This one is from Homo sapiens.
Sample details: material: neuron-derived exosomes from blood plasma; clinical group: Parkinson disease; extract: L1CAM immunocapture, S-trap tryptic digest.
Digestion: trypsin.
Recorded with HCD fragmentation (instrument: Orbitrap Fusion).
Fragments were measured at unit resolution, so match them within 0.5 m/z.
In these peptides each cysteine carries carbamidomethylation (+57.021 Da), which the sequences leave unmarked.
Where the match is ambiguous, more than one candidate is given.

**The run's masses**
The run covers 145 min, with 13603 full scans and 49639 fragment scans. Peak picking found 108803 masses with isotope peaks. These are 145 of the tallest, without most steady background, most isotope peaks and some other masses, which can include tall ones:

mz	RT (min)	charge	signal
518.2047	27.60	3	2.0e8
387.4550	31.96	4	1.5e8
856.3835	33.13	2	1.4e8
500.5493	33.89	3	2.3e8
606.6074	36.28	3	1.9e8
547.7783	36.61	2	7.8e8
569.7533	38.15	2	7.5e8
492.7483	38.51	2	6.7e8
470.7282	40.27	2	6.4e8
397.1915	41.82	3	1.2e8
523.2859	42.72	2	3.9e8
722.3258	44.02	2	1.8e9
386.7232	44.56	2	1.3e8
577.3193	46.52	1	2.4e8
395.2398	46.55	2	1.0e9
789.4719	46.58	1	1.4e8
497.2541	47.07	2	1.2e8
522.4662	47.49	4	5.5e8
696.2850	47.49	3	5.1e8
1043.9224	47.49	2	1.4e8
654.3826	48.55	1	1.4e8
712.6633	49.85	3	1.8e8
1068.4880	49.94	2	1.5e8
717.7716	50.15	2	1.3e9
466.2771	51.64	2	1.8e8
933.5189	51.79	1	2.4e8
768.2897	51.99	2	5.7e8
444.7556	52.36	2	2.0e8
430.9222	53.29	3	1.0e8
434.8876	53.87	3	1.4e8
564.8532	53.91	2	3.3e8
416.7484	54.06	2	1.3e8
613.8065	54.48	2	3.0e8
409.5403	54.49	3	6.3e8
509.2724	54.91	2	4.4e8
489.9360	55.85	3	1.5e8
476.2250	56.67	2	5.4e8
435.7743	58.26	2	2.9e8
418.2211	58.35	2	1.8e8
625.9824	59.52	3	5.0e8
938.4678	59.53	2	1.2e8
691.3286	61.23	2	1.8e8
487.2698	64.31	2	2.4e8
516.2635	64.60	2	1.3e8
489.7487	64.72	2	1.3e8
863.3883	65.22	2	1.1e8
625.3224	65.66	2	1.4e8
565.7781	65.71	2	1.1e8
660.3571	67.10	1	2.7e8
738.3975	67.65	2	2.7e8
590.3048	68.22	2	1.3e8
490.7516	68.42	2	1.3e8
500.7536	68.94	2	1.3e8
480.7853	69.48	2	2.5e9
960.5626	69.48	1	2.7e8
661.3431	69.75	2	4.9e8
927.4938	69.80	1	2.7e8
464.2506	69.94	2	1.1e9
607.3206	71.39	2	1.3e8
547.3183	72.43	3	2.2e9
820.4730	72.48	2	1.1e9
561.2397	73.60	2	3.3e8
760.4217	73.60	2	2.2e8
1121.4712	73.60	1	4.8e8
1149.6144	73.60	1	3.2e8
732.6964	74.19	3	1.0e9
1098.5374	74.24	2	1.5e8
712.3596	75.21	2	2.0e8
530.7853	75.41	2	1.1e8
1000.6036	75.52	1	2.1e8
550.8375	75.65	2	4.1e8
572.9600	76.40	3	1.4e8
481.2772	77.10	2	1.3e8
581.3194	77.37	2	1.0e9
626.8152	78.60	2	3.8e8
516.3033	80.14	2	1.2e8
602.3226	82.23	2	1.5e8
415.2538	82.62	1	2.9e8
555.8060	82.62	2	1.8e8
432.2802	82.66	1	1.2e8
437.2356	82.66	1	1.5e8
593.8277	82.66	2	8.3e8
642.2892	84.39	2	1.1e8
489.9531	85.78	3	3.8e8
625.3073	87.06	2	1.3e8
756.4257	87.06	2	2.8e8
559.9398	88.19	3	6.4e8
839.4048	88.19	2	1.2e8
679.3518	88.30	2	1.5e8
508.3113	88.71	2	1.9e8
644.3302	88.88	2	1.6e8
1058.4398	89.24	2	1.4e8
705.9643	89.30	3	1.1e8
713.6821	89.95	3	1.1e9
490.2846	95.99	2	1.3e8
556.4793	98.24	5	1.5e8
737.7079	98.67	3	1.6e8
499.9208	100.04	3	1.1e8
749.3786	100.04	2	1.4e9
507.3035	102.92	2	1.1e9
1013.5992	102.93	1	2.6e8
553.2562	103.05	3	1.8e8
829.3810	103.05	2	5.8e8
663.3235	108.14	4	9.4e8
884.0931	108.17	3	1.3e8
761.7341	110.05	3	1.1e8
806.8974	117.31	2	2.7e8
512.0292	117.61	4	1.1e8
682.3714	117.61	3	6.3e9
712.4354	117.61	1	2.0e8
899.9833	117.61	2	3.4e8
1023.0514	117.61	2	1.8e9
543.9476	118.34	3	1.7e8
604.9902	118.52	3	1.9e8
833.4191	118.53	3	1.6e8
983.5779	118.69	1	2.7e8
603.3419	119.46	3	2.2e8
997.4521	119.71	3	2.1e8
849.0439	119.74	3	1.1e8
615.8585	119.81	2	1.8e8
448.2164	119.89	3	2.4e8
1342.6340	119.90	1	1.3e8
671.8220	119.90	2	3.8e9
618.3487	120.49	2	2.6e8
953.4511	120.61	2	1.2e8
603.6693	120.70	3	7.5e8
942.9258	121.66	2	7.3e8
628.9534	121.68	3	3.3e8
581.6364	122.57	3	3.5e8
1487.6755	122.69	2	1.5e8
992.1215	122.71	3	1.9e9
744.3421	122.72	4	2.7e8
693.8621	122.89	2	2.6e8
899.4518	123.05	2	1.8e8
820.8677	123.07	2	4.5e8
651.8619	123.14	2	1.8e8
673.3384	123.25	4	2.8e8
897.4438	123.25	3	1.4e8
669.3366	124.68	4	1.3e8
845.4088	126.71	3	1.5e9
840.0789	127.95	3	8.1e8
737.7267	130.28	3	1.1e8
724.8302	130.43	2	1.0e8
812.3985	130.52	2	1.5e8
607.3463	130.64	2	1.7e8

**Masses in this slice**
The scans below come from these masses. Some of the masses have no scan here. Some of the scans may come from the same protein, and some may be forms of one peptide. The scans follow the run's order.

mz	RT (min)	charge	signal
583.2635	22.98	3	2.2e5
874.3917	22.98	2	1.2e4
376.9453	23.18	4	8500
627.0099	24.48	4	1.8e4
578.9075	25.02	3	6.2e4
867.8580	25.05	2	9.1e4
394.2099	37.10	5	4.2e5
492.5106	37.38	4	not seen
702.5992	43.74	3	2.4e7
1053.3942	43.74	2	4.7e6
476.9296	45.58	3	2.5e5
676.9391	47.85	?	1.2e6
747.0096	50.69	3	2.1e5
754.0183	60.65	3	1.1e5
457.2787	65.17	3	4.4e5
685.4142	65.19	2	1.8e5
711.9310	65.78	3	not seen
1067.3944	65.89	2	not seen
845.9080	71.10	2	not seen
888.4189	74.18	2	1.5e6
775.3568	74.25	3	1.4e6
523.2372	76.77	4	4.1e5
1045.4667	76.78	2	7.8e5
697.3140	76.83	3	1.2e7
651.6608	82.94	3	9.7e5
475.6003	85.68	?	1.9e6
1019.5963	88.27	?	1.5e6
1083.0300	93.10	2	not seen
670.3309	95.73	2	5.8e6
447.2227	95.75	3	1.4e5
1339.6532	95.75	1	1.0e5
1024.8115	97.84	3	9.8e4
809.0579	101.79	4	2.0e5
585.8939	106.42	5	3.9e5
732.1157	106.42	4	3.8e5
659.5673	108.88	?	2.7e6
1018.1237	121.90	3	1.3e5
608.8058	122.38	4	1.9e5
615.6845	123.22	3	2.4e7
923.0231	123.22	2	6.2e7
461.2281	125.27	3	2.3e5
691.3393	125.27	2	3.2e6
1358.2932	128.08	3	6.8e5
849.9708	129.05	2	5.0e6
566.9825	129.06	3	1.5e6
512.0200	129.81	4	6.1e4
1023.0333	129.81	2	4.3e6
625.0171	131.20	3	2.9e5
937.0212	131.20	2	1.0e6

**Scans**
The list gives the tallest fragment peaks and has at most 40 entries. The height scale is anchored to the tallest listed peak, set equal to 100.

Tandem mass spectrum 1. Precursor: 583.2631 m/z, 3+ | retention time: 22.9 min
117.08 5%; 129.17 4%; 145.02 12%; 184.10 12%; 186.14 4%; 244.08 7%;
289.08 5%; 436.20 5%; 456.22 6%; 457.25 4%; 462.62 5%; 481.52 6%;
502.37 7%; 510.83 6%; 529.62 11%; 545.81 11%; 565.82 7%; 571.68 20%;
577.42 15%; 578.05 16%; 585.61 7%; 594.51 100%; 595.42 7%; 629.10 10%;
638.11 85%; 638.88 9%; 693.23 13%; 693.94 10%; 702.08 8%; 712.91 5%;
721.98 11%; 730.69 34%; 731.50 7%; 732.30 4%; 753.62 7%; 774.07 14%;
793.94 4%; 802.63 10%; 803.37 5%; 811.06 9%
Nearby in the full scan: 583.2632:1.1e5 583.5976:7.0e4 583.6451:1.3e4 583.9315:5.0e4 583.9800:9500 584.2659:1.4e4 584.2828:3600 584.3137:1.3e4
Top hit: GSGSGQSPSSGQHGTGFGR
Assignment confidence: high
Other candidates: nothing close
Interpreted peaks: 502.37 (y10++); 545.81 (y11++); 638.11 (y13++); 702.08 (y14++); 730.69 (y15++); 774.07 (y16++); 802.63 (y17++); 145.02 (b2); 289.08 (b4); 578.05 (b13++); 629.10 (y13-H2O++); 184.10 (b3-H2O); 456.22 (b6-H2O); 594.51 (y6 or y12++)

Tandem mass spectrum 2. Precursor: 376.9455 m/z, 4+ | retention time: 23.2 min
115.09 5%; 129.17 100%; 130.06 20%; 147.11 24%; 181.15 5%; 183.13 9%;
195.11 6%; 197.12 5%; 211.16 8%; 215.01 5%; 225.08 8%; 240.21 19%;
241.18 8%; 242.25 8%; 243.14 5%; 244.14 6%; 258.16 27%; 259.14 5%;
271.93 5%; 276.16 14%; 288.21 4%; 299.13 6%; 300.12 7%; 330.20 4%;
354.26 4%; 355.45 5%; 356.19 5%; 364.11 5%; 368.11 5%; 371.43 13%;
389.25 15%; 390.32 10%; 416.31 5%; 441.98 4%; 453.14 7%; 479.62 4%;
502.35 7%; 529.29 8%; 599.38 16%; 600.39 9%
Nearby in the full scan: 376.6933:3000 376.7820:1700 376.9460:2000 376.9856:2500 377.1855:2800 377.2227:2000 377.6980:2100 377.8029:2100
Top hit: ENHSNYRTLLEK at M+1
Assignment confidence: fairly high
Other candidates: nothing close
Interpreted peaks: 147.11 (y1); 276.16 (y2); 389.25 (y3); 502.35 (y4); 244.14 (b2); 129.17 (y1-H2O); 258.16 (y2-H2O); 371.43 (y6-H2O++)

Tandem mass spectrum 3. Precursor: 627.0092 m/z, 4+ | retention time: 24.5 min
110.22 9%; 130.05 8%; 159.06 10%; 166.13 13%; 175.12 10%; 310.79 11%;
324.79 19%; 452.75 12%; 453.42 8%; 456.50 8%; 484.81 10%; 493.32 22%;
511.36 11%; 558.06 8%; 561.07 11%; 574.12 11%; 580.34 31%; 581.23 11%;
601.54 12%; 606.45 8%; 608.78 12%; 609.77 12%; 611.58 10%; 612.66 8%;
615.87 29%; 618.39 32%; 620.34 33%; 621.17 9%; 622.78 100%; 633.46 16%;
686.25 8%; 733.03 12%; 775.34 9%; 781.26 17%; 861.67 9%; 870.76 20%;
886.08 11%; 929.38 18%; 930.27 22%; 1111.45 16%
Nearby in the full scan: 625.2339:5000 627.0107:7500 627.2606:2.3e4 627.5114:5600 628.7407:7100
Top hit: (+27.99)-HGSGSGHSSSYGQHGSGSGWSSSSGR
Assignment confidence: very low
Other candidates: nothing close
Interpreted peaks: 175.12 (y1); 493.32 (y5); 580.34 (y6); 886.08 (y18++); 929.38 (y19++); 733.03 (y23+++); 166.13 (b1); 511.36 (b6); 324.79 (b7++); 870.76 (b19++); 615.87 (y13-H2O++); 1111.45 (y12 or b12-H2O); 622.78 (precursor-H2O++++); 110.22 (imm(H)); 159.06 (imm(W)); 581.23 (y6 iso1)

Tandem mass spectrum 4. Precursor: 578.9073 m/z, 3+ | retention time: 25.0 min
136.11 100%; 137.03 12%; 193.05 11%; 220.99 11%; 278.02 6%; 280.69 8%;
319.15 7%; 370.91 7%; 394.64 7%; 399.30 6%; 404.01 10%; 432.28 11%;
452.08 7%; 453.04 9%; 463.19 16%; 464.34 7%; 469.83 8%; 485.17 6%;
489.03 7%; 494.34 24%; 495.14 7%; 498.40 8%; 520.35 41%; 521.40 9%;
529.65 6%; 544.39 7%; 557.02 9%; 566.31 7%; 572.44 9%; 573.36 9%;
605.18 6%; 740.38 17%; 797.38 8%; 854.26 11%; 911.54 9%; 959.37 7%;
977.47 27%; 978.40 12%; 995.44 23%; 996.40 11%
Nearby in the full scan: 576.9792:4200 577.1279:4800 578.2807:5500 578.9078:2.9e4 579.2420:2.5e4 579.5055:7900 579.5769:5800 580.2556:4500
Top hit: GSGGSYGGGGSGGGYGGGSGSR
Assignment confidence: fairly high
Other candidates: nothing close
Interpreted peaks: 319.15 (y3); 463.19 (y5); 520.35 (y6); 740.38 (y8); 370.91 (y8++); 797.38 (y9); 399.30 (y9++); 854.26 (y10); 911.54 (y11); 557.02 (y14++); 566.31 (b7); 469.83 (b13++); 995.44 (b14); 498.40 (b14++); 432.28 (b12-H2O++); 977.47 (b14-H2O); 136.11 (imm(Y)); 521.40 (y6 iso1); 978.40 (b14-H2O iso1); 996.40 (b14 iso1)

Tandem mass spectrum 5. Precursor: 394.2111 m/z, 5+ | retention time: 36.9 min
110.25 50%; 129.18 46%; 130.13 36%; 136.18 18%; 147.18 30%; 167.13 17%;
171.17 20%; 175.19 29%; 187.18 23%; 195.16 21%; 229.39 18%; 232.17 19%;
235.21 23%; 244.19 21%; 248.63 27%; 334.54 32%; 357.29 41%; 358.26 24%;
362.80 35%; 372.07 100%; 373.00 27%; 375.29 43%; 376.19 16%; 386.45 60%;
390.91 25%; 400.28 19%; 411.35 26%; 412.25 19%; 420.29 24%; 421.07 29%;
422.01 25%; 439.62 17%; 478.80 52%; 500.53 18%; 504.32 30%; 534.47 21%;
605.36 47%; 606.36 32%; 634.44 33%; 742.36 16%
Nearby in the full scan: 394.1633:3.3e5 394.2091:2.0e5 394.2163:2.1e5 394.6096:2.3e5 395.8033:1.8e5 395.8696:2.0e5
Top hit: GHARLVHVEEPHTETVR
Assignment confidence: high
Other candidates: nothing close
Interpreted peaks: 175.19 (y1); 375.29 (y3); 504.32 (y4); 605.36 (y5); 742.36 (y6); 420.29 (y7++); 195.16 (b2); 634.44 (b6); 386.45 (b7++); 500.53 (b9++); 167.13 (a2); 390.91 (precursor-H2O^5); 110.25 (imm(H))

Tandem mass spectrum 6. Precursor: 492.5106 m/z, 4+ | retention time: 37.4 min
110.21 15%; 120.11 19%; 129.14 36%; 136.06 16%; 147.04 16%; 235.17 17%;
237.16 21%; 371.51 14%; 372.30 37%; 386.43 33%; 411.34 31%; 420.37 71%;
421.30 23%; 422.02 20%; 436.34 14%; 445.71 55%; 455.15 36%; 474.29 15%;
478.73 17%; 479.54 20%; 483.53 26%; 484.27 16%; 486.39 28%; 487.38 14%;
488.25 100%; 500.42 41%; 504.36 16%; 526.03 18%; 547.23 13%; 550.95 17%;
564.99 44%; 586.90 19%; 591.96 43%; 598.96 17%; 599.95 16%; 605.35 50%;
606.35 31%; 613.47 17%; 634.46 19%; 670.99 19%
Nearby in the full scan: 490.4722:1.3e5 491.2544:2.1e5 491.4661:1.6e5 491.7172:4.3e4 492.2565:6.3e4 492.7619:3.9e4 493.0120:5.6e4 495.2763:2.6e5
The same neutral mass as scan 5, in a different charge state and at about the same time. Shared peaks include that scan's b6, b7++, b9++, y4, y5 and y7++.
Top hit: GHARLVHVEEPHTETVR
Assignment confidence: high
Other candidates: nothing close
Interpreted peaks: 504.36 (y4); 605.35 (y5); 420.37 (y7++); 598.96 (y10++); 591.96 (y15+++); 634.46 (b6); 386.43 (b7++); 500.42 (b9++); 564.99 (b10++); 613.47 (b11++); 455.15 (b12+++); 488.25 (precursor-H2O++++); 110.21 (imm(H))

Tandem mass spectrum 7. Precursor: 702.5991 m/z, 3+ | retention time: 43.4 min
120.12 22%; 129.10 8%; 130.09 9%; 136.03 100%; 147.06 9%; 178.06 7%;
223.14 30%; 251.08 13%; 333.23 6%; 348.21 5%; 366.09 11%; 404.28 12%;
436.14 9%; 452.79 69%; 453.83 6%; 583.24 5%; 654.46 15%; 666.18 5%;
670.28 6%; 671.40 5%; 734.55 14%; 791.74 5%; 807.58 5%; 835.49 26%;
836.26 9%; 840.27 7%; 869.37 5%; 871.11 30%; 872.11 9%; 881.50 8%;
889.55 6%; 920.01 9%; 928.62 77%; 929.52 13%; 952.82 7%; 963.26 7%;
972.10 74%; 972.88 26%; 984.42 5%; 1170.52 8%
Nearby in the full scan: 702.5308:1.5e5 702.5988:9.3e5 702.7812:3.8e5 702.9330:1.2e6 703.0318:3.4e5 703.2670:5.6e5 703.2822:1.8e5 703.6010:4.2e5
Top hit: YSDASDCHGEDSQAFCEK
Assignment confidence: high
Other candidates: nothing close
Interpreted peaks: 147.06 (y1); 436.14 (y3); 583.24 (y4); 869.37 (y7); 984.42 (y8); 1170.52 (y10); 654.46 (y11++); 734.55 (y12++); 791.74 (y13++); 835.49 (y14++); 871.11 (y15++); 928.62 (y16++); 972.10 (y17++); 251.08 (b2); 366.09 (b3); 129.10 (y1-H2O); 130.09 (y1-NH3); 348.21 (b3-H2O); 223.14 (a2); 120.12 (imm(F)); 136.03 (imm(Y))

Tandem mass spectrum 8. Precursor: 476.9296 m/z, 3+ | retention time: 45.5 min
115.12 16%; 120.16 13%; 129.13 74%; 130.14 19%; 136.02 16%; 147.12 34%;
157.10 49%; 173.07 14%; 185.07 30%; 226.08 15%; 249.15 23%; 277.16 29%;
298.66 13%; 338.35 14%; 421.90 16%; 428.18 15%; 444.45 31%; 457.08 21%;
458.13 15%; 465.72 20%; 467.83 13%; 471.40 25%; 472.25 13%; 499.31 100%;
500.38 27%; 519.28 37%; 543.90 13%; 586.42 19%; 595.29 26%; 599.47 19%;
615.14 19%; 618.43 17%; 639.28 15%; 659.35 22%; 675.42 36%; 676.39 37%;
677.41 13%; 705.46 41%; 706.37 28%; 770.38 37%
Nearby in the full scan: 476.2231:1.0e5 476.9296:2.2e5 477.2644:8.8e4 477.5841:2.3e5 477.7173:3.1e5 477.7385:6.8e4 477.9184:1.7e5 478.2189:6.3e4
Top hit: RVTAAPQSVCALR
Assignment confidence: high
Other candidates: nothing close
Interpreted peaks: 519.28 (y4); 618.43 (y5); 705.46 (y6); 465.72 (y8++); 428.18 (b4); 499.31 (b5); 298.66 (b6++); 157.10 (y1-H2O); 129.13 (a1); 500.38 (b5 iso1)

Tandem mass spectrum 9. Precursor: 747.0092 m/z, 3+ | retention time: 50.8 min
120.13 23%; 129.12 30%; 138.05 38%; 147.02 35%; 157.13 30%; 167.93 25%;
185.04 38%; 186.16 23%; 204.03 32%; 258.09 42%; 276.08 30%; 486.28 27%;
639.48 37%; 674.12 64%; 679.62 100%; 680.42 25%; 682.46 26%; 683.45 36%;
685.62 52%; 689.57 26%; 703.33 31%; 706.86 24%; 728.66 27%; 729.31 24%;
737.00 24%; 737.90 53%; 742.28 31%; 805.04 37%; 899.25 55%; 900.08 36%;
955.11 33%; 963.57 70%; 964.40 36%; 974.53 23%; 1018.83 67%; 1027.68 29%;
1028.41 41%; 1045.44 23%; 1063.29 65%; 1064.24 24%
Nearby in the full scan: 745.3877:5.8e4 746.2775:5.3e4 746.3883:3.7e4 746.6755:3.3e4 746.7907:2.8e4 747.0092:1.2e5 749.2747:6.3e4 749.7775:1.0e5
Top hit: LAQESTM(+15.99)DTENDKQQLN(+0.98)EK
Assignment confidence: very low
Other candidates: LAQESTM(+15.99)DTENDKQQLNEK at M+1 (very low); LAQESTM(+15.99)DTEN(+0.98)DKQQLNEK (very low); LAQESTM(+15.99)DTENDKQ(+0.98)QLNEK (very low)
Interpreted peaks for the leading candidate: 147.02 (y1); 276.08 (y2); 674.12 (y11++); 899.25 (y15++); 1028.41 (y17++); 685.62 (y17+++); 1063.29 (y18++); 185.04 (b2); 129.12 (y1-H2O); 486.28 (y4-H2O); 157.13 (a2)

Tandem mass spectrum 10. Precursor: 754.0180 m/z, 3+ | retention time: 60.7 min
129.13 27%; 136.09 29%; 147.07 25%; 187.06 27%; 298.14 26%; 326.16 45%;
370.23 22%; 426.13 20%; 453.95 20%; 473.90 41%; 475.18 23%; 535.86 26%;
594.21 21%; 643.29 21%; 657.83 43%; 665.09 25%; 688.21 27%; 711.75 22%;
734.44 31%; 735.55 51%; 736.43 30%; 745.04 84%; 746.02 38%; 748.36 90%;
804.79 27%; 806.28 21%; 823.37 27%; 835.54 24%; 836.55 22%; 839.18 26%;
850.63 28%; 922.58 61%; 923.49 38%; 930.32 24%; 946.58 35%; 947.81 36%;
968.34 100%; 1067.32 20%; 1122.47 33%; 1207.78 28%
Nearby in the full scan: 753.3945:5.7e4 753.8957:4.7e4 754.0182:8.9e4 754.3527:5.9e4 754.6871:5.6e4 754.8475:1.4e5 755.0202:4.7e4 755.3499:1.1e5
Top hit: (+27.99)-CHPGYKPTTDEPTTVICQK
Assignment confidence: very low
Other candidates: nothing close
Interpreted peaks: 147.07 (y1); 946.58 (y8); 473.90 (y8++); 968.34 (y17++); 326.16 (b2); 643.29 (b5); 535.86 (b9++); 657.83 (b11++); 129.13 (y1-H2O); 298.14 (a2); 136.09 (imm(Y))

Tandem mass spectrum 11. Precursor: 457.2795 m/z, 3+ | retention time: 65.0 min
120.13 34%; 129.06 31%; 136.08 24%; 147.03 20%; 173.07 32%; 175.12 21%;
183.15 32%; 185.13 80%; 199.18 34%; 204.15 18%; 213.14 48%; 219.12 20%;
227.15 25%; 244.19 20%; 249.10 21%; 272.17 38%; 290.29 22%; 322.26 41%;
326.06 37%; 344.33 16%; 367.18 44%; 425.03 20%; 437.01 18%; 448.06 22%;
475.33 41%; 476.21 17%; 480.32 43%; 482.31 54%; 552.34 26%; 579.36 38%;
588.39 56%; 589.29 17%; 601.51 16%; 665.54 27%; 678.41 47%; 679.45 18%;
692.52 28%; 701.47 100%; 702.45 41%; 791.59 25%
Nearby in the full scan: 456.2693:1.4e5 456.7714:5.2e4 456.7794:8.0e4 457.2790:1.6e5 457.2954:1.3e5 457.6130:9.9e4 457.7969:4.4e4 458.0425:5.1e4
Top hit: KPGQAPVLVIYGK
Assignment confidence: high
Other candidates: nothing close
Interpreted peaks: 147.03 (y1); 204.15 (y2); 367.18 (y3); 480.32 (y4); 692.52 (y6); 482.31 (b5); 678.41 (b7); 129.06 (y1-H2O); 437.01 (b9-H2O++); 290.29 (b6++ or y5++); 579.36 (y5 or b6); 791.59 (y7 or b8); 136.08 (imm(Y)); 679.45 (b7 iso1)

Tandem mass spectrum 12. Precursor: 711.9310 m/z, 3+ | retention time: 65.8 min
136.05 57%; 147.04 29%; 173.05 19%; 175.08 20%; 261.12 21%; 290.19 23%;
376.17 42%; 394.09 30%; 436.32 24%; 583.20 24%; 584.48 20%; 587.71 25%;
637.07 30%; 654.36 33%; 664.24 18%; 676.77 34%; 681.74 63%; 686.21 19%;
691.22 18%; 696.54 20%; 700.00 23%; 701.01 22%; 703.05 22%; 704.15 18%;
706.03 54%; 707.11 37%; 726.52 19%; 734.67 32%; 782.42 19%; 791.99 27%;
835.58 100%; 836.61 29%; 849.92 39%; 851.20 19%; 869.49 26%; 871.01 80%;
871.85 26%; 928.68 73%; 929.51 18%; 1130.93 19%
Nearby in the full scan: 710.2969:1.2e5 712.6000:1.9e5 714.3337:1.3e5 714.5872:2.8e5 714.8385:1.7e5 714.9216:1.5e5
Against scan 7, this peptide measures about 28.00 Da heavier. Recurring here: scan 7's y3, y4, y7, y12++, y13++, y14++, y15++ and y16++. Shifted by that mass: scan 7's b3 to 394.09.
Top hit: (+27.99)-YSDASDCHGEDSQAFCEK
Assignment confidence: fairly high
Other candidates: YS(+27.99)DASDCHGEDSQAFCEK (very low)
Localization is not certain.
Interpreted peaks for the leading candidate: 147.04 (y1); 436.32 (y3); 583.20 (y4); 782.42 (y6); 869.49 (y7); 734.67 (y12++); 791.99 (y13++); 835.58 (y14++); 871.01 (y15++); 928.68 (y16++); 394.09 (b3); 676.77 (b12++); 849.92 (b15++); 261.12 (b2-H2O); 376.17 (b3-H2O); 654.36 (y5 or y11++); 706.03 (precursor-H2O+++); 136.05 (imm(Y))

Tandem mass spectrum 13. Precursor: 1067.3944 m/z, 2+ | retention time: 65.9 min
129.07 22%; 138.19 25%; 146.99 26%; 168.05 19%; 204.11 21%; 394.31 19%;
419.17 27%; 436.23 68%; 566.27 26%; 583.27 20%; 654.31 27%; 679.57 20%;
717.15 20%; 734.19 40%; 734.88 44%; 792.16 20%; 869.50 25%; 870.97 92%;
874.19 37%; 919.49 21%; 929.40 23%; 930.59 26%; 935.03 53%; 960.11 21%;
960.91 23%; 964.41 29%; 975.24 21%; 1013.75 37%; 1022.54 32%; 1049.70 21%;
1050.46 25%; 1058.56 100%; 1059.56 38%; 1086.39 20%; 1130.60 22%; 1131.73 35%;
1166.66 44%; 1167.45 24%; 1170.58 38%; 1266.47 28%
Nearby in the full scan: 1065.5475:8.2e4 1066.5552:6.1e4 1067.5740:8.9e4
Top hit: (+27.99)-YSDASDCHGEDSQAFCEK
Assignment confidence: low
Other candidates: YS(+27.99)DASDCHGEDSQAFCEK (very low)
Localization is not certain.
Interpreted peaks for the leading candidate: 436.23 (y3); 583.27 (y4); 654.31 (y5); 869.50 (y7); 1170.58 (y10); 734.19 (y12++); 792.16 (y13++); 870.97 (y15++); 394.31 (b3); 964.41 (b8); 129.07 (y1-H2O); 419.17 (y3-NH3); 566.27 (y4-NH3); 919.49 (y16-H2O++); 1058.56 (precursor-H2O++)

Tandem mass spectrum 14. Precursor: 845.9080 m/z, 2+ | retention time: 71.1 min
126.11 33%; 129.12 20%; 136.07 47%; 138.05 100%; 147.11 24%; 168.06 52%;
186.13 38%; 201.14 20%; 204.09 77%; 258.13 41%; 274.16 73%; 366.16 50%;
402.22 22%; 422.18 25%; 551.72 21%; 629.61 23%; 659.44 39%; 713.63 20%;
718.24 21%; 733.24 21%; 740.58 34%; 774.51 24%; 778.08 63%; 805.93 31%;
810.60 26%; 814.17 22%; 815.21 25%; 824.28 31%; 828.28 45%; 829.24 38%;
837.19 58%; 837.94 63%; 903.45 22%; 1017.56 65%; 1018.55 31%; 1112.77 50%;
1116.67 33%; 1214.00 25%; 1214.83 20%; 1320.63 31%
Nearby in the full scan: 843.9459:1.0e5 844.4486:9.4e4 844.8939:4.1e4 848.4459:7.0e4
Top hit: AEGLGM(+15.99)VNEDGTVINR
Assignment confidence: high
Other candidates: nothing close
Interpreted peaks: 402.22 (y3); 659.44 (y6); 774.51 (y7); 903.45 (y8); 1017.56 (y9); 1116.67 (y10); 1320.63 (y12); 810.60 (y15++); 201.14 (b2); 258.13 (b3); 837.19 (precursor-H2O++); 1018.55 (y9 iso1)

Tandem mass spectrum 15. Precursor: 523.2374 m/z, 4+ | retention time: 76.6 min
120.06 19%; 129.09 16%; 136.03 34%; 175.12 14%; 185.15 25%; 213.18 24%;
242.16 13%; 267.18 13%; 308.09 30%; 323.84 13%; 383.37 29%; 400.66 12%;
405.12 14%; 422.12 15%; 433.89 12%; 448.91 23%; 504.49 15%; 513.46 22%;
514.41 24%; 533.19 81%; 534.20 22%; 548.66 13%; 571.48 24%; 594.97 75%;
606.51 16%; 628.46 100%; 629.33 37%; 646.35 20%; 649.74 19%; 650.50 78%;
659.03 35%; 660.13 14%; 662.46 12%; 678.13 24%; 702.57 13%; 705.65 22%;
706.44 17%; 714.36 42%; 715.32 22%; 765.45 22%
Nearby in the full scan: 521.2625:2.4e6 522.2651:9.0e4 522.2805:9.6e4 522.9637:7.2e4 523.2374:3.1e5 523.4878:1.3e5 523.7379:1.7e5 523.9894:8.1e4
Top hit: M(+15.99)CPQLQQYEMHGPEGLR
Assignment confidence: high
Other candidates: nothing close
Interpreted peaks: 175.12 (y1); 571.48 (y5); 628.46 (y6); 765.45 (y7); 383.37 (y7++); 448.91 (y8++); 513.46 (y9++); 594.97 (y10++); 659.03 (y11++); 308.09 (b2); 405.12 (b3); 646.35 (b5); 504.49 (y9-H2O++); 120.06 (a1); 533.19 (b4 or b8++); 136.03 (imm(Y)); 629.33 (y6 iso1)

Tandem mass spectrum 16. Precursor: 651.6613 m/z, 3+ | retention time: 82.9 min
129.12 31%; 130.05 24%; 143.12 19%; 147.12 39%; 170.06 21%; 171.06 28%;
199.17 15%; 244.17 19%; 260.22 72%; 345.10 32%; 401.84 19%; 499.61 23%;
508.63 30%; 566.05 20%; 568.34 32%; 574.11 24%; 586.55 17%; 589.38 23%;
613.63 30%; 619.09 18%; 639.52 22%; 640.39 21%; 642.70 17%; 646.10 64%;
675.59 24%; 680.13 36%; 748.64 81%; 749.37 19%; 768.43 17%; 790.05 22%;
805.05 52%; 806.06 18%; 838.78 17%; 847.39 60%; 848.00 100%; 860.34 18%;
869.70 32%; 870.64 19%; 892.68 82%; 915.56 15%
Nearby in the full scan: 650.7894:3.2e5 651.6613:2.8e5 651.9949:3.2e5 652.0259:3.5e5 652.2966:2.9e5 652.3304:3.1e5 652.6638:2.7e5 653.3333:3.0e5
Top hit: DTQLHLDDAIRGQDDLK
Assignment confidence: high
Other candidates: nothing close
Interpreted peaks: 147.12 (y1); 260.22 (y2); 675.59 (y6); 508.63 (y9++); 566.05 (y10++); 680.13 (y12++); 748.64 (y13++); 805.05 (y14++); 613.63 (y16+++); 345.10 (b3); 790.05 (b14++); 847.39 (b15++); 129.12 (y1-H2O); 199.17 (b2-H2O); 499.61 (y13+++ or y9-H2O++)

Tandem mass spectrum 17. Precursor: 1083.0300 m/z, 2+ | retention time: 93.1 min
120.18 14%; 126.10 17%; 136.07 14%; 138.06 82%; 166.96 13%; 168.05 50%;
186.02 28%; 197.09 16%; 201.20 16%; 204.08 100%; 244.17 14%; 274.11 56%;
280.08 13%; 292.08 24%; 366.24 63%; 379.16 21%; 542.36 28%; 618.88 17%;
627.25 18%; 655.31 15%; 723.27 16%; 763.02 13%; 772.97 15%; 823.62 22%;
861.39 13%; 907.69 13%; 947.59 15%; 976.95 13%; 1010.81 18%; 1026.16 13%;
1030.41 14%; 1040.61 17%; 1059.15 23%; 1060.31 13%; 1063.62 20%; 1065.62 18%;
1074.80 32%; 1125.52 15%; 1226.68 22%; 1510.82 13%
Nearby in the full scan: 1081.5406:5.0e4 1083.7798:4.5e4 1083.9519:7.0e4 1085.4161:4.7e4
Top hit: (+27.99)-HNVYINGITYTPVSSTNEK
Assignment confidence: very low
Other candidates: nothing close
Interpreted peaks: 861.39 (y8); 1125.52 (y10); 1226.68 (y11); 1510.82 (y14); 280.08 (b2); 379.16 (b3); 542.36 (b4); 655.31 (b5); 1040.61 (b9); 138.06 (a1); 627.25 (a5); 136.07 (imm(Y))

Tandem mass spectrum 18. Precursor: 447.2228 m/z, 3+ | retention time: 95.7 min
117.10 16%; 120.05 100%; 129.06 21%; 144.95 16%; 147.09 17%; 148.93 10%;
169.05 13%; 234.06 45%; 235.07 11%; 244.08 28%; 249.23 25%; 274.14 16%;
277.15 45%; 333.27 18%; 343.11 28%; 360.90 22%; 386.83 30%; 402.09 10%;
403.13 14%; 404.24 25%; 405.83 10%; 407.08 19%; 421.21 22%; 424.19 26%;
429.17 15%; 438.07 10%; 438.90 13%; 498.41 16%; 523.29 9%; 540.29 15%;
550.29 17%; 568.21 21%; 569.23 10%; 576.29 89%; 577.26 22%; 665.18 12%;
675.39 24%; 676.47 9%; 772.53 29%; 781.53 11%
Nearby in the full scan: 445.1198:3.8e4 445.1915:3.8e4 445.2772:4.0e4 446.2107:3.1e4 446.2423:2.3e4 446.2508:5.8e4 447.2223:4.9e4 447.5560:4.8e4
Top hit: GSFEFPVGDAVSK
Assignment confidence: high
Other candidates: nothing close
Interpreted peaks: 147.09 (y1); 234.06 (y2); 404.24 (y4); 576.29 (y6); 675.39 (y7); 772.53 (y8); 386.83 (y8++); 421.21 (b4); 568.21 (b5); 129.06 (y1-H2O); 274.14 (b3-H2O); 403.13 (b4-H2O); 550.29 (b5-H2O); 117.10 (a2); 540.29 (a5); 333.27 (y3 or b6++); 120.05 (imm(F)); 569.23 (b5 iso1); 577.26 (y6 iso1); 676.47 (y7 iso1)

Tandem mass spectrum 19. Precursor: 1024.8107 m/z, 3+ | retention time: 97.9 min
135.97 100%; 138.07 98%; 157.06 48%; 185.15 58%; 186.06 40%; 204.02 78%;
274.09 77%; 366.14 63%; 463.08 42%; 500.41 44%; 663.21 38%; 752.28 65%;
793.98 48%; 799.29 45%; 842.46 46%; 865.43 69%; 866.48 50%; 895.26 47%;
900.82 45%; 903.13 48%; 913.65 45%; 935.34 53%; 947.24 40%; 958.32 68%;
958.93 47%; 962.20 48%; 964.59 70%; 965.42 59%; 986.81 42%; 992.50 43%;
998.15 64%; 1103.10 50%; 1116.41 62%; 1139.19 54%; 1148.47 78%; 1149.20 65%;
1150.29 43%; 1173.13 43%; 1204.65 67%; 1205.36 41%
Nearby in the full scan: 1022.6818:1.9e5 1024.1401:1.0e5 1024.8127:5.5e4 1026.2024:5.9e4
Top hit: no peptide assigned

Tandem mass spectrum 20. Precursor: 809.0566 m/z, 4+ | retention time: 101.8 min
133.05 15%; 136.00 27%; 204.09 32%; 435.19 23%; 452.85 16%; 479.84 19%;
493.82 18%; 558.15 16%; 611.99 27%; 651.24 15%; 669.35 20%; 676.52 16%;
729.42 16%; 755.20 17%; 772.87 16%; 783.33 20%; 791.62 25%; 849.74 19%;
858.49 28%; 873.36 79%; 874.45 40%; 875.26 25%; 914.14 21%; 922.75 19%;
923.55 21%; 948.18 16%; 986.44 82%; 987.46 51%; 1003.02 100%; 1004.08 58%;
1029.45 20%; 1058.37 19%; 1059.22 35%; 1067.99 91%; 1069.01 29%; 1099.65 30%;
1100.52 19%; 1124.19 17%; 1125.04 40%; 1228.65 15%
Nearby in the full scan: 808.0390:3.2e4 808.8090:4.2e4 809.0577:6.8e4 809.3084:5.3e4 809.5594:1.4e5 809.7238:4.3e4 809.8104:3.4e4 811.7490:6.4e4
Top hit: RYDYCDILECEEECMHCSGENYDGK at M+1
Assignment confidence: fairly high
Other candidates: nothing close
Interpreted peaks: 204.09 (y2); 1029.45 (y9); 729.42 (y12++); 858.49 (y14++); 922.75 (y15++); 1003.02 (y16++); 1124.19 (y18++); 435.19 (b3); 873.36 (b6); 986.44 (b7); 493.82 (b7++); 1099.65 (b8); 1228.65 (b9); 1058.37 (y17-H2O++); 136.00 (imm(Y)); 874.45 (b6 iso1); 987.46 (b7 iso1); 1100.52 (b8 iso1)

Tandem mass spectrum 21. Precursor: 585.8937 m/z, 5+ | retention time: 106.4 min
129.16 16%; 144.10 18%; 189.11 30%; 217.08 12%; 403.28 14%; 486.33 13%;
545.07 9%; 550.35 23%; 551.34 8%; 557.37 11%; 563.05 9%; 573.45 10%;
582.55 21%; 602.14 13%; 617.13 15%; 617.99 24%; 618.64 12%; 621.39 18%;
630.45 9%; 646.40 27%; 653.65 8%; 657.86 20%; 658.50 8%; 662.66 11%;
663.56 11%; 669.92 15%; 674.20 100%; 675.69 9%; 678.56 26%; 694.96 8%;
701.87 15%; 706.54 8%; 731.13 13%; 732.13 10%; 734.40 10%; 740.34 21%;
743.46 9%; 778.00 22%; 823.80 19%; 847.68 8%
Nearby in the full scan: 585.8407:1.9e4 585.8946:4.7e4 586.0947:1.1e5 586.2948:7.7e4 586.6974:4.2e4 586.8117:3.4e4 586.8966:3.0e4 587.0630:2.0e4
Top hit: DTQLHLDDAIRGQDDLKEQLAM(+15.99)VER
Assignment confidence: high
Other candidates: nothing close
Interpreted peaks: 403.28 (y3); 550.35 (y4); 621.39 (y5); 734.40 (y6); 617.13 (y10++); 674.20 (y11++); 217.08 (b2); 847.68 (b15++); 189.11 (a2); 582.55 (precursor-H2O^5); 551.34 (y4 iso1)

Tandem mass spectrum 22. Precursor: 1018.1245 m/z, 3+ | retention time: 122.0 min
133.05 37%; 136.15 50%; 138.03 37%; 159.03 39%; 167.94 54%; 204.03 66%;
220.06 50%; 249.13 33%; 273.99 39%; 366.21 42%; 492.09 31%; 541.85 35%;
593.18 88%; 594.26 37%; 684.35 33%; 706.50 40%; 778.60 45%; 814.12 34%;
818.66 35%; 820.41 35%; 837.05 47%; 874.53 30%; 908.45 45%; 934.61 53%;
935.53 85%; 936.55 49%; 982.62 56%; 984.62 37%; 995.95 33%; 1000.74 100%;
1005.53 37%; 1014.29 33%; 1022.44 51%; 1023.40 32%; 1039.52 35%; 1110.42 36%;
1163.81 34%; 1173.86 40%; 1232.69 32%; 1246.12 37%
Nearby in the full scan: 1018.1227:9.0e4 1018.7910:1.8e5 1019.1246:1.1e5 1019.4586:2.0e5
Top hit: GVAHNNLMAMAQETGDNLYWGSVTGSQSN
Assignment confidence: fairly high
Other candidates: nothing close
Interpreted peaks: 133.05 (y1); 220.06 (y2); 492.09 (y5); 1022.44 (y10); 908.45 (b9); 1039.52 (b10); 1110.42 (b11); 684.35 (b13++); 934.61 (b18++); 593.18 (y6 or b6); 136.15 (imm(Y)); 159.03 (imm(W)); 1023.40 (y10 iso1)

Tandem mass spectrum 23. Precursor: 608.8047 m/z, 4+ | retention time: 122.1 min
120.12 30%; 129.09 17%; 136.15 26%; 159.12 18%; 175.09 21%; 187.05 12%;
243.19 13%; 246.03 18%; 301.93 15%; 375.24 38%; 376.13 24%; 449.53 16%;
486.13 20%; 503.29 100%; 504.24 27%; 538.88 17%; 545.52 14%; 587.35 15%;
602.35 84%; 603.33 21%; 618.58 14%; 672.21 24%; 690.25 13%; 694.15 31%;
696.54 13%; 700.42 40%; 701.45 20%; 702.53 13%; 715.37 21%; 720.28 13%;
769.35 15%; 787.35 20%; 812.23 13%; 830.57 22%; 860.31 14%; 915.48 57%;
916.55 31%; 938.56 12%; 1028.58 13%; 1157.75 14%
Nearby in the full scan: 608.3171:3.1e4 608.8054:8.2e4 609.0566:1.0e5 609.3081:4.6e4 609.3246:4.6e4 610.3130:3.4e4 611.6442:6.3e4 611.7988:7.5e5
Top hit: KLETDISQIQGEMEDIVQEAR
Assignment confidence: high
Other candidates: nothing close
Interpreted peaks: 175.09 (y1); 246.03 (y2); 375.24 (y3); 503.29 (y4); 602.35 (y5); 301.93 (y5++); 715.37 (y6); 830.57 (y7); 587.35 (b5); 700.42 (b6); 787.35 (b7); 915.48 (b8); 1028.58 (b9); 672.21 (b12++); 769.35 (b7-H2O); 504.24 (y4 iso1); 603.33 (y5 iso1); 701.45 (b6 iso1); 916.55 (b8 iso1)

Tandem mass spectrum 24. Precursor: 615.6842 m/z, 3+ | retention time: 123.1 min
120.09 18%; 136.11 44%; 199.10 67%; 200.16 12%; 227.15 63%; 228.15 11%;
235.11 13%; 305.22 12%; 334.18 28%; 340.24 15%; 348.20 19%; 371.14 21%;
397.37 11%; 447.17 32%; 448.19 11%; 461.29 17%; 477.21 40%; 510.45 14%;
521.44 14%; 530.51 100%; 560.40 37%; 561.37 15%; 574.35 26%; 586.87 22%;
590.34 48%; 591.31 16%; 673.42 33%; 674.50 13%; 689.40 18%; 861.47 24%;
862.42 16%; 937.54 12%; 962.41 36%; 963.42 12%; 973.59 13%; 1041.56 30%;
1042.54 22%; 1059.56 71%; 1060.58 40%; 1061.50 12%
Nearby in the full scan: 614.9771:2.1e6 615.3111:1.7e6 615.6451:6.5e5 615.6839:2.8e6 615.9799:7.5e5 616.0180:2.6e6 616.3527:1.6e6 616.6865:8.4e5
Top hit: LLIYAVLPTGDVIGDSAK
Assignment confidence: high
Other candidates: nothing close
Interpreted peaks: 305.22 (y3); 477.21 (y5); 590.34 (y6); 689.40 (y7); 861.47 (y9); 962.41 (y10); 1059.56 (y11); 530.51 (y11++); 586.87 (y12++); 227.15 (b2); 340.24 (b3); 574.35 (b5); 673.42 (b6); 199.10 (a2); 521.44 (b10++ or y11-H2O++); 1041.56 (b10 or y11-H2O); 136.11 (imm(Y)); 591.31 (y6 iso1); 674.50 (b6 iso1); 862.42 (y9 iso1); 963.42 (y10 iso1); 1060.58 (y11 iso1)

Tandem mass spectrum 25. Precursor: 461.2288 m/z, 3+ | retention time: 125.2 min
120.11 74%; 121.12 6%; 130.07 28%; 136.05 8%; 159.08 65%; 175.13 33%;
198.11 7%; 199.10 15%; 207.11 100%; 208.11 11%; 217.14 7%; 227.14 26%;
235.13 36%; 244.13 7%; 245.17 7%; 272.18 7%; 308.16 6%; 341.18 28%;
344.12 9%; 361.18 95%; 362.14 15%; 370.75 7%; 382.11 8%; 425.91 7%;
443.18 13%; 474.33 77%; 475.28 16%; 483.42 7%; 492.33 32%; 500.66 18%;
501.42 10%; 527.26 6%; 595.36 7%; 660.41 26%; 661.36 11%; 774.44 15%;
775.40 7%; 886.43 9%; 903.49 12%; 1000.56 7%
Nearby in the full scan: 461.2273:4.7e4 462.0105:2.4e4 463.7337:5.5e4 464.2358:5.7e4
Top hit: SFFPENWLWR
Assignment confidence: high
Other candidates: nothing close
Interpreted peaks: 175.13 (y1); 361.18 (y2); 474.33 (y3); 660.41 (y4); 774.44 (y5); 903.49 (y6); 1000.56 (y7); 500.66 (y7++); 235.13 (b2); 382.11 (b3); 344.12 (y2-NH3); 886.43 (y6-NH3); 443.18 (y6-H2O++); 217.14 (b2-H2O); 595.36 (b9-H2O++); 207.11 (a2); 120.11 (imm(F)); 159.08 (imm(W)); 362.14 (y2 iso1); 475.28 (y3 iso1); 661.36 (y4 iso1); 775.40 (y5 iso1)

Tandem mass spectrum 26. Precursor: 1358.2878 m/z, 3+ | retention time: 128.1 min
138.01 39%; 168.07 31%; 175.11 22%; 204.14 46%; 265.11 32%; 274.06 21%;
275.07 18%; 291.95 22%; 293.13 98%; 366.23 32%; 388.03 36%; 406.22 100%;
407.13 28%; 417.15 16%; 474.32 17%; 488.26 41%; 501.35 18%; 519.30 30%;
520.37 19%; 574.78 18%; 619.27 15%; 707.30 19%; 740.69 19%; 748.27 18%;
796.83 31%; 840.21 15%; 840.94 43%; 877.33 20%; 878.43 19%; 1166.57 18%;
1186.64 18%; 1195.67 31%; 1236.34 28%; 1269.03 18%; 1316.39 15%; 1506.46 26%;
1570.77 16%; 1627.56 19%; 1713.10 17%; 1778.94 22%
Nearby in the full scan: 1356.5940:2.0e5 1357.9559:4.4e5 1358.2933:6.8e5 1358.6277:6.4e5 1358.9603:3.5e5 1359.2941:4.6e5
Top hit: EYLIMGLDGATYDLEGHPQYLLDSN(+0.98)SWIEEMPSER
Assignment confidence: low
Other candidates: EYLIMGLDGATYDLEGHPQ(+0.98)YLLDSNSWIEEMPSER (very low)
Localization is not certain.
Interpreted peaks for the leading candidate: 175.11 (y1); 488.26 (y4); 619.27 (y5); 748.27 (y6); 877.33 (y7); 1166.57 (y19++); 840.21 (y21+++); 1316.39 (y22++); 1627.56 (y28++); 293.13 (b2); 406.22 (b3); 519.30 (b4); 707.30 (b6); 501.35 (b4-H2O); 265.11 (a2); 407.13 (b3 iso1)

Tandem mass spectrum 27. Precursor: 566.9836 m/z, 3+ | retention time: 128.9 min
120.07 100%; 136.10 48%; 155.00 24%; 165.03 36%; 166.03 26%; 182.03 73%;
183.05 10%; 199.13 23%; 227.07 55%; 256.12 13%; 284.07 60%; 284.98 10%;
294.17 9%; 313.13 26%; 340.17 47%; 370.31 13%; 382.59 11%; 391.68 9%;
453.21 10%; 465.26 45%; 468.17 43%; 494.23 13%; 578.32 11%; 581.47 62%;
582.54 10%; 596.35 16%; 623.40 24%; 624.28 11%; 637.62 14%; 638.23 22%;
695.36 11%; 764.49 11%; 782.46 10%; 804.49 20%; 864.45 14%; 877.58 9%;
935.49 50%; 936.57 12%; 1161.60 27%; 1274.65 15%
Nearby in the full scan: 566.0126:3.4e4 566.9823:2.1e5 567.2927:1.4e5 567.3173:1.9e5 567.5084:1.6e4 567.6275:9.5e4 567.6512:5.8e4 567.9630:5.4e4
Top hit: LLLQQVSLPELPGEY
Assignment confidence: high
Other candidates: nothing close
Interpreted peaks: 182.03 (y1); 465.26 (y4); 578.32 (y5); 804.49 (y7); 227.07 (b2); 340.17 (b3); 468.17 (b4); 596.35 (b5); 695.36 (b6); 782.46 (b7); 391.68 (b7++); 764.49 (b7-H2O); 877.58 (b8-H2O); 199.13 (a2); 136.10 (imm(Y))

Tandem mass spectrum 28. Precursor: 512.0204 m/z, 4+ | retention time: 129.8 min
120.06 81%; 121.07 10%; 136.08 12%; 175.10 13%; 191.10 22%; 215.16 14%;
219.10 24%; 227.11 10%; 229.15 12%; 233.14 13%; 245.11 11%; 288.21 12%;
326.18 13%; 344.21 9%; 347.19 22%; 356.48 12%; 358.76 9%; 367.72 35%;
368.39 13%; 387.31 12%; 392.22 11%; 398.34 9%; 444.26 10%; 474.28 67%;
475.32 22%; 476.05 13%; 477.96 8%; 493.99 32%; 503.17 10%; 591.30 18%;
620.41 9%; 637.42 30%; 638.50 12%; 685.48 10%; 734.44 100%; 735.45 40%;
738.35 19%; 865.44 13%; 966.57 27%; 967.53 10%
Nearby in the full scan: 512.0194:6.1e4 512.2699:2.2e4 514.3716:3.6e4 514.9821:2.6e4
Top hit: AFQPFFVELTMPYSVIR
Assignment confidence: high
Other candidates: nothing close
Interpreted peaks: 175.10 (y1); 288.21 (y2); 387.31 (y3); 474.28 (y4); 637.42 (y5); 734.44 (y6); 367.72 (y6++); 865.44 (y7); 219.10 (b2); 347.19 (b3); 444.26 (b4); 591.30 (b5); 738.35 (b6); 191.10 (a2); 966.57 (y8 or b8); 120.06 (imm(F)); 136.08 (imm(Y)); 475.32 (y4 iso1); 638.50 (y5 iso1); 735.45 (y6 iso1)

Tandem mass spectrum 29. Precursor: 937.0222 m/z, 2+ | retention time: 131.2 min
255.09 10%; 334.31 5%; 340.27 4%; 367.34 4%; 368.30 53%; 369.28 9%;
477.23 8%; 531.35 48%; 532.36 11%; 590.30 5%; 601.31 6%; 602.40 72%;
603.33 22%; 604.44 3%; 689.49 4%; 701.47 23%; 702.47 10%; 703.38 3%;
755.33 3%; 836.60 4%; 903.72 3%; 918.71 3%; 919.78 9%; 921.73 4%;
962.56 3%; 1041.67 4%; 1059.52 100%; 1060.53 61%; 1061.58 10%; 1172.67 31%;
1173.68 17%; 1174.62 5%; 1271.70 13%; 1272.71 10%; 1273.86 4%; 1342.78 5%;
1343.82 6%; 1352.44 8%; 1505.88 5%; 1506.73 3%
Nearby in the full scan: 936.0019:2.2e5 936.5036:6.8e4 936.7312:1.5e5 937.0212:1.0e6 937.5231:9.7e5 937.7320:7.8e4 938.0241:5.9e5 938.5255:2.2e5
Compared with scan 24, the neutral mass is about 28.00 Da heavier. The peaks in common include that scan's y5, y6, y7, y10 and y11. Moved by the same mass: scan 24's b2 to 255.09, b3 to 368.30, b5 to 602.40, b6 to 701.47.
Top hit: (+27.99)-LLIYAVLPTGDVIGDSAK
Assignment confidence: fairly high
Other candidates: nothing close
Interpreted peaks: 477.23 (y5); 590.30 (y6); 689.49 (y7); 962.56 (y10); 1059.52 (y11); 1172.67 (y12); 1271.70 (y13); 1342.78 (y14); 1505.88 (y15); 255.09 (b2); 368.30 (b3); 531.35 (b4); 602.40 (b5); 701.47 (b6); 340.27 (a3); 369.28 (b3 iso1); 532.36 (b4 iso1); 603.33 (b5 iso1); 702.47 (b6 iso1); 1060.53 (y11 iso1); 1173.68 (y12 iso1); 1272.71 (y13 iso1); 1506.73 (y15 iso1)

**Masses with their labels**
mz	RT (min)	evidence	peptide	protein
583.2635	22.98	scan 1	GSGSGQSPSSGQHGTGFGR	HRNR, a contaminant
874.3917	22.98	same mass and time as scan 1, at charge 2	GSGSGQSPSSGQHGTGFGR	HRNR, a contaminant
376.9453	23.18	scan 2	ENHSNYRTLLEK at M+1	-
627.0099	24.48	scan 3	(+27.99)-HGSGSGHSSSYGQHGSGSGWSSSSGR (only a guess)	HRNR, a contaminant, if the peptide is right
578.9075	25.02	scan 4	GSGGSYGGGGSGGGYGGGSGSR	KRT9 (or a close relative), a contaminant
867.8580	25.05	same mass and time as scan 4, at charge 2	GSGGSYGGGGSGGGYGGGSGSR	KRT9 (or a close relative), a contaminant
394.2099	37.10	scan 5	GHARLVHVEEPHTETVR	A2M
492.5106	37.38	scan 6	GHARLVHVEEPHTETVR	A2M
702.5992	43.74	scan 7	YSDASDCHGEDSQAFCEK	A2M
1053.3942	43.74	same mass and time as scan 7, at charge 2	YSDASDCHGEDSQAFCEK	A2M
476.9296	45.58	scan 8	RVTAAPQSVCALR	A2M
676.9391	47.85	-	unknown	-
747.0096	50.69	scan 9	LAQESTM(+15.99)DTENDKQQLN(+0.98)EK (only a guess)	MYH4, if the peptide is right
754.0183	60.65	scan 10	(+27.99)-CHPGYKPTTDEPTTVICQK (only a guess)	C4BPA, if the peptide is right
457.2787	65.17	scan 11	KPGQAPVLVIYGK	IGLV3-19
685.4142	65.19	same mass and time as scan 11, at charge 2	KPGQAPVLVIYGK	IGLV3-19
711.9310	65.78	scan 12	(+27.99)-YSDASDCHGEDSQAFCEK (site uncertain)	A2M
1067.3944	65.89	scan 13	(+27.99)-YSDASDCHGEDSQAFCEK (only a guess)	A2M, if the peptide is right
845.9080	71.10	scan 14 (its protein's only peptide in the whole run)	AEGLGM(+15.99)VNEDGTVINR	RYR1 (rests on one peptide)
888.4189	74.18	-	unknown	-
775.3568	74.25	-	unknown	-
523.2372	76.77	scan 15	M(+15.99)CPQLQQYEMHGPEGLR	A2M
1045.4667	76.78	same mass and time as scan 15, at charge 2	M(+15.99)CPQLQQYEMHGPEGLR	A2M
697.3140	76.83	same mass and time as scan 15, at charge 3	M(+15.99)CPQLQQYEMHGPEGLR	A2M
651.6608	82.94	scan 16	DTQLHLDDAIRGQDDLK	MYH4
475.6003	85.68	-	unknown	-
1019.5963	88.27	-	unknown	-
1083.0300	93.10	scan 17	(+27.99)-HNVYINGITYTPVSSTNEK (only a guess)	A2M, if the peptide is right
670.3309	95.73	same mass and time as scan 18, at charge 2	GSFEFPVGDAVSK	C4B (or a close relative)
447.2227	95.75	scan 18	GSFEFPVGDAVSK	C4B (or a close relative)
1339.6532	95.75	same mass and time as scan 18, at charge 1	GSFEFPVGDAVSK	C4B (or a close relative)
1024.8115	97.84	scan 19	unknown	-
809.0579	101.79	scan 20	RYDYCDILECEEECMHCSGENYDGK at M+1	PLG
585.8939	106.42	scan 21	DTQLHLDDAIRGQDDLKEQLAM(+15.99)VER	MYH4
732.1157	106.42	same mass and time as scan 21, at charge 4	DTQLHLDDAIRGQDDLKEQLAM(+15.99)VER	MYH4
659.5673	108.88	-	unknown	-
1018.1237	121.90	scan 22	GVAHNNLMAMAQETGDNLYWGSVTGSQSN	C4B (or a close relative)
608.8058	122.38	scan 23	KLETDISQIQGEMEDIVQEAR	MYH4
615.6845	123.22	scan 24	LLIYAVLPTGDVIGDSAK	A2M
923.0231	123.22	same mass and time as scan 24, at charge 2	LLIYAVLPTGDVIGDSAK	A2M
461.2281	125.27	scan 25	SFFPENWLWR	C4B (or a close relative)
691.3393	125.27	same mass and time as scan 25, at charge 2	SFFPENWLWR	C4B (or a close relative)
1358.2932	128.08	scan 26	EYLIMGLDGATYDLEGHPQYLLDSN(+0.98)SWIEEMPSER (uncertain)	C4B (or a close relative), if the peptide is right
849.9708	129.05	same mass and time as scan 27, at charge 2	LLLQQVSLPELPGEY	A2M
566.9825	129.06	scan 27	LLLQQVSLPELPGEY	A2M
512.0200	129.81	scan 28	AFQPFFVELTMPYSVIR	A2M (or a close relative)
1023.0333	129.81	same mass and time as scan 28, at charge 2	AFQPFFVELTMPYSVIR	A2M (or a close relative)
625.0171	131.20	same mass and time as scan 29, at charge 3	(+27.99)-LLIYAVLPTGDVIGDSAK	A2M
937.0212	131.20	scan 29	(+27.99)-LLIYAVLPTGDVIGDSAK	A2M

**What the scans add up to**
- Scans 5, 6, 7, 8, 12, 15, 24, 27, 28 and 29: 7 peptides of Alpha-2-macroglobulin (A2M, P01023). These scans cover residues 272-289, 540-557, 586-598, 688-704, 716-732, 788-804 and 1298-1312 of its 1474 residues. 1 of the peptides could also come from a close relative. Scans 13 and 17 may belong here too.
- Scans 16, 21 and 23: 3 peptides of Myosin-4 (MYH4, Q9Y623). These scans cover residues 1656-1680 and 1733-1753 of its 1939 residues. Scan 9 may belong here too.
- Scans 18, 22 and 25: 3 peptides of Complement C4-B (C4B, P0C0L5). These scans cover residues 776-785, 917-929 and 1211-1239 of its 1744 residues. Each could also come from a close relative. Scan 26 may belong here too.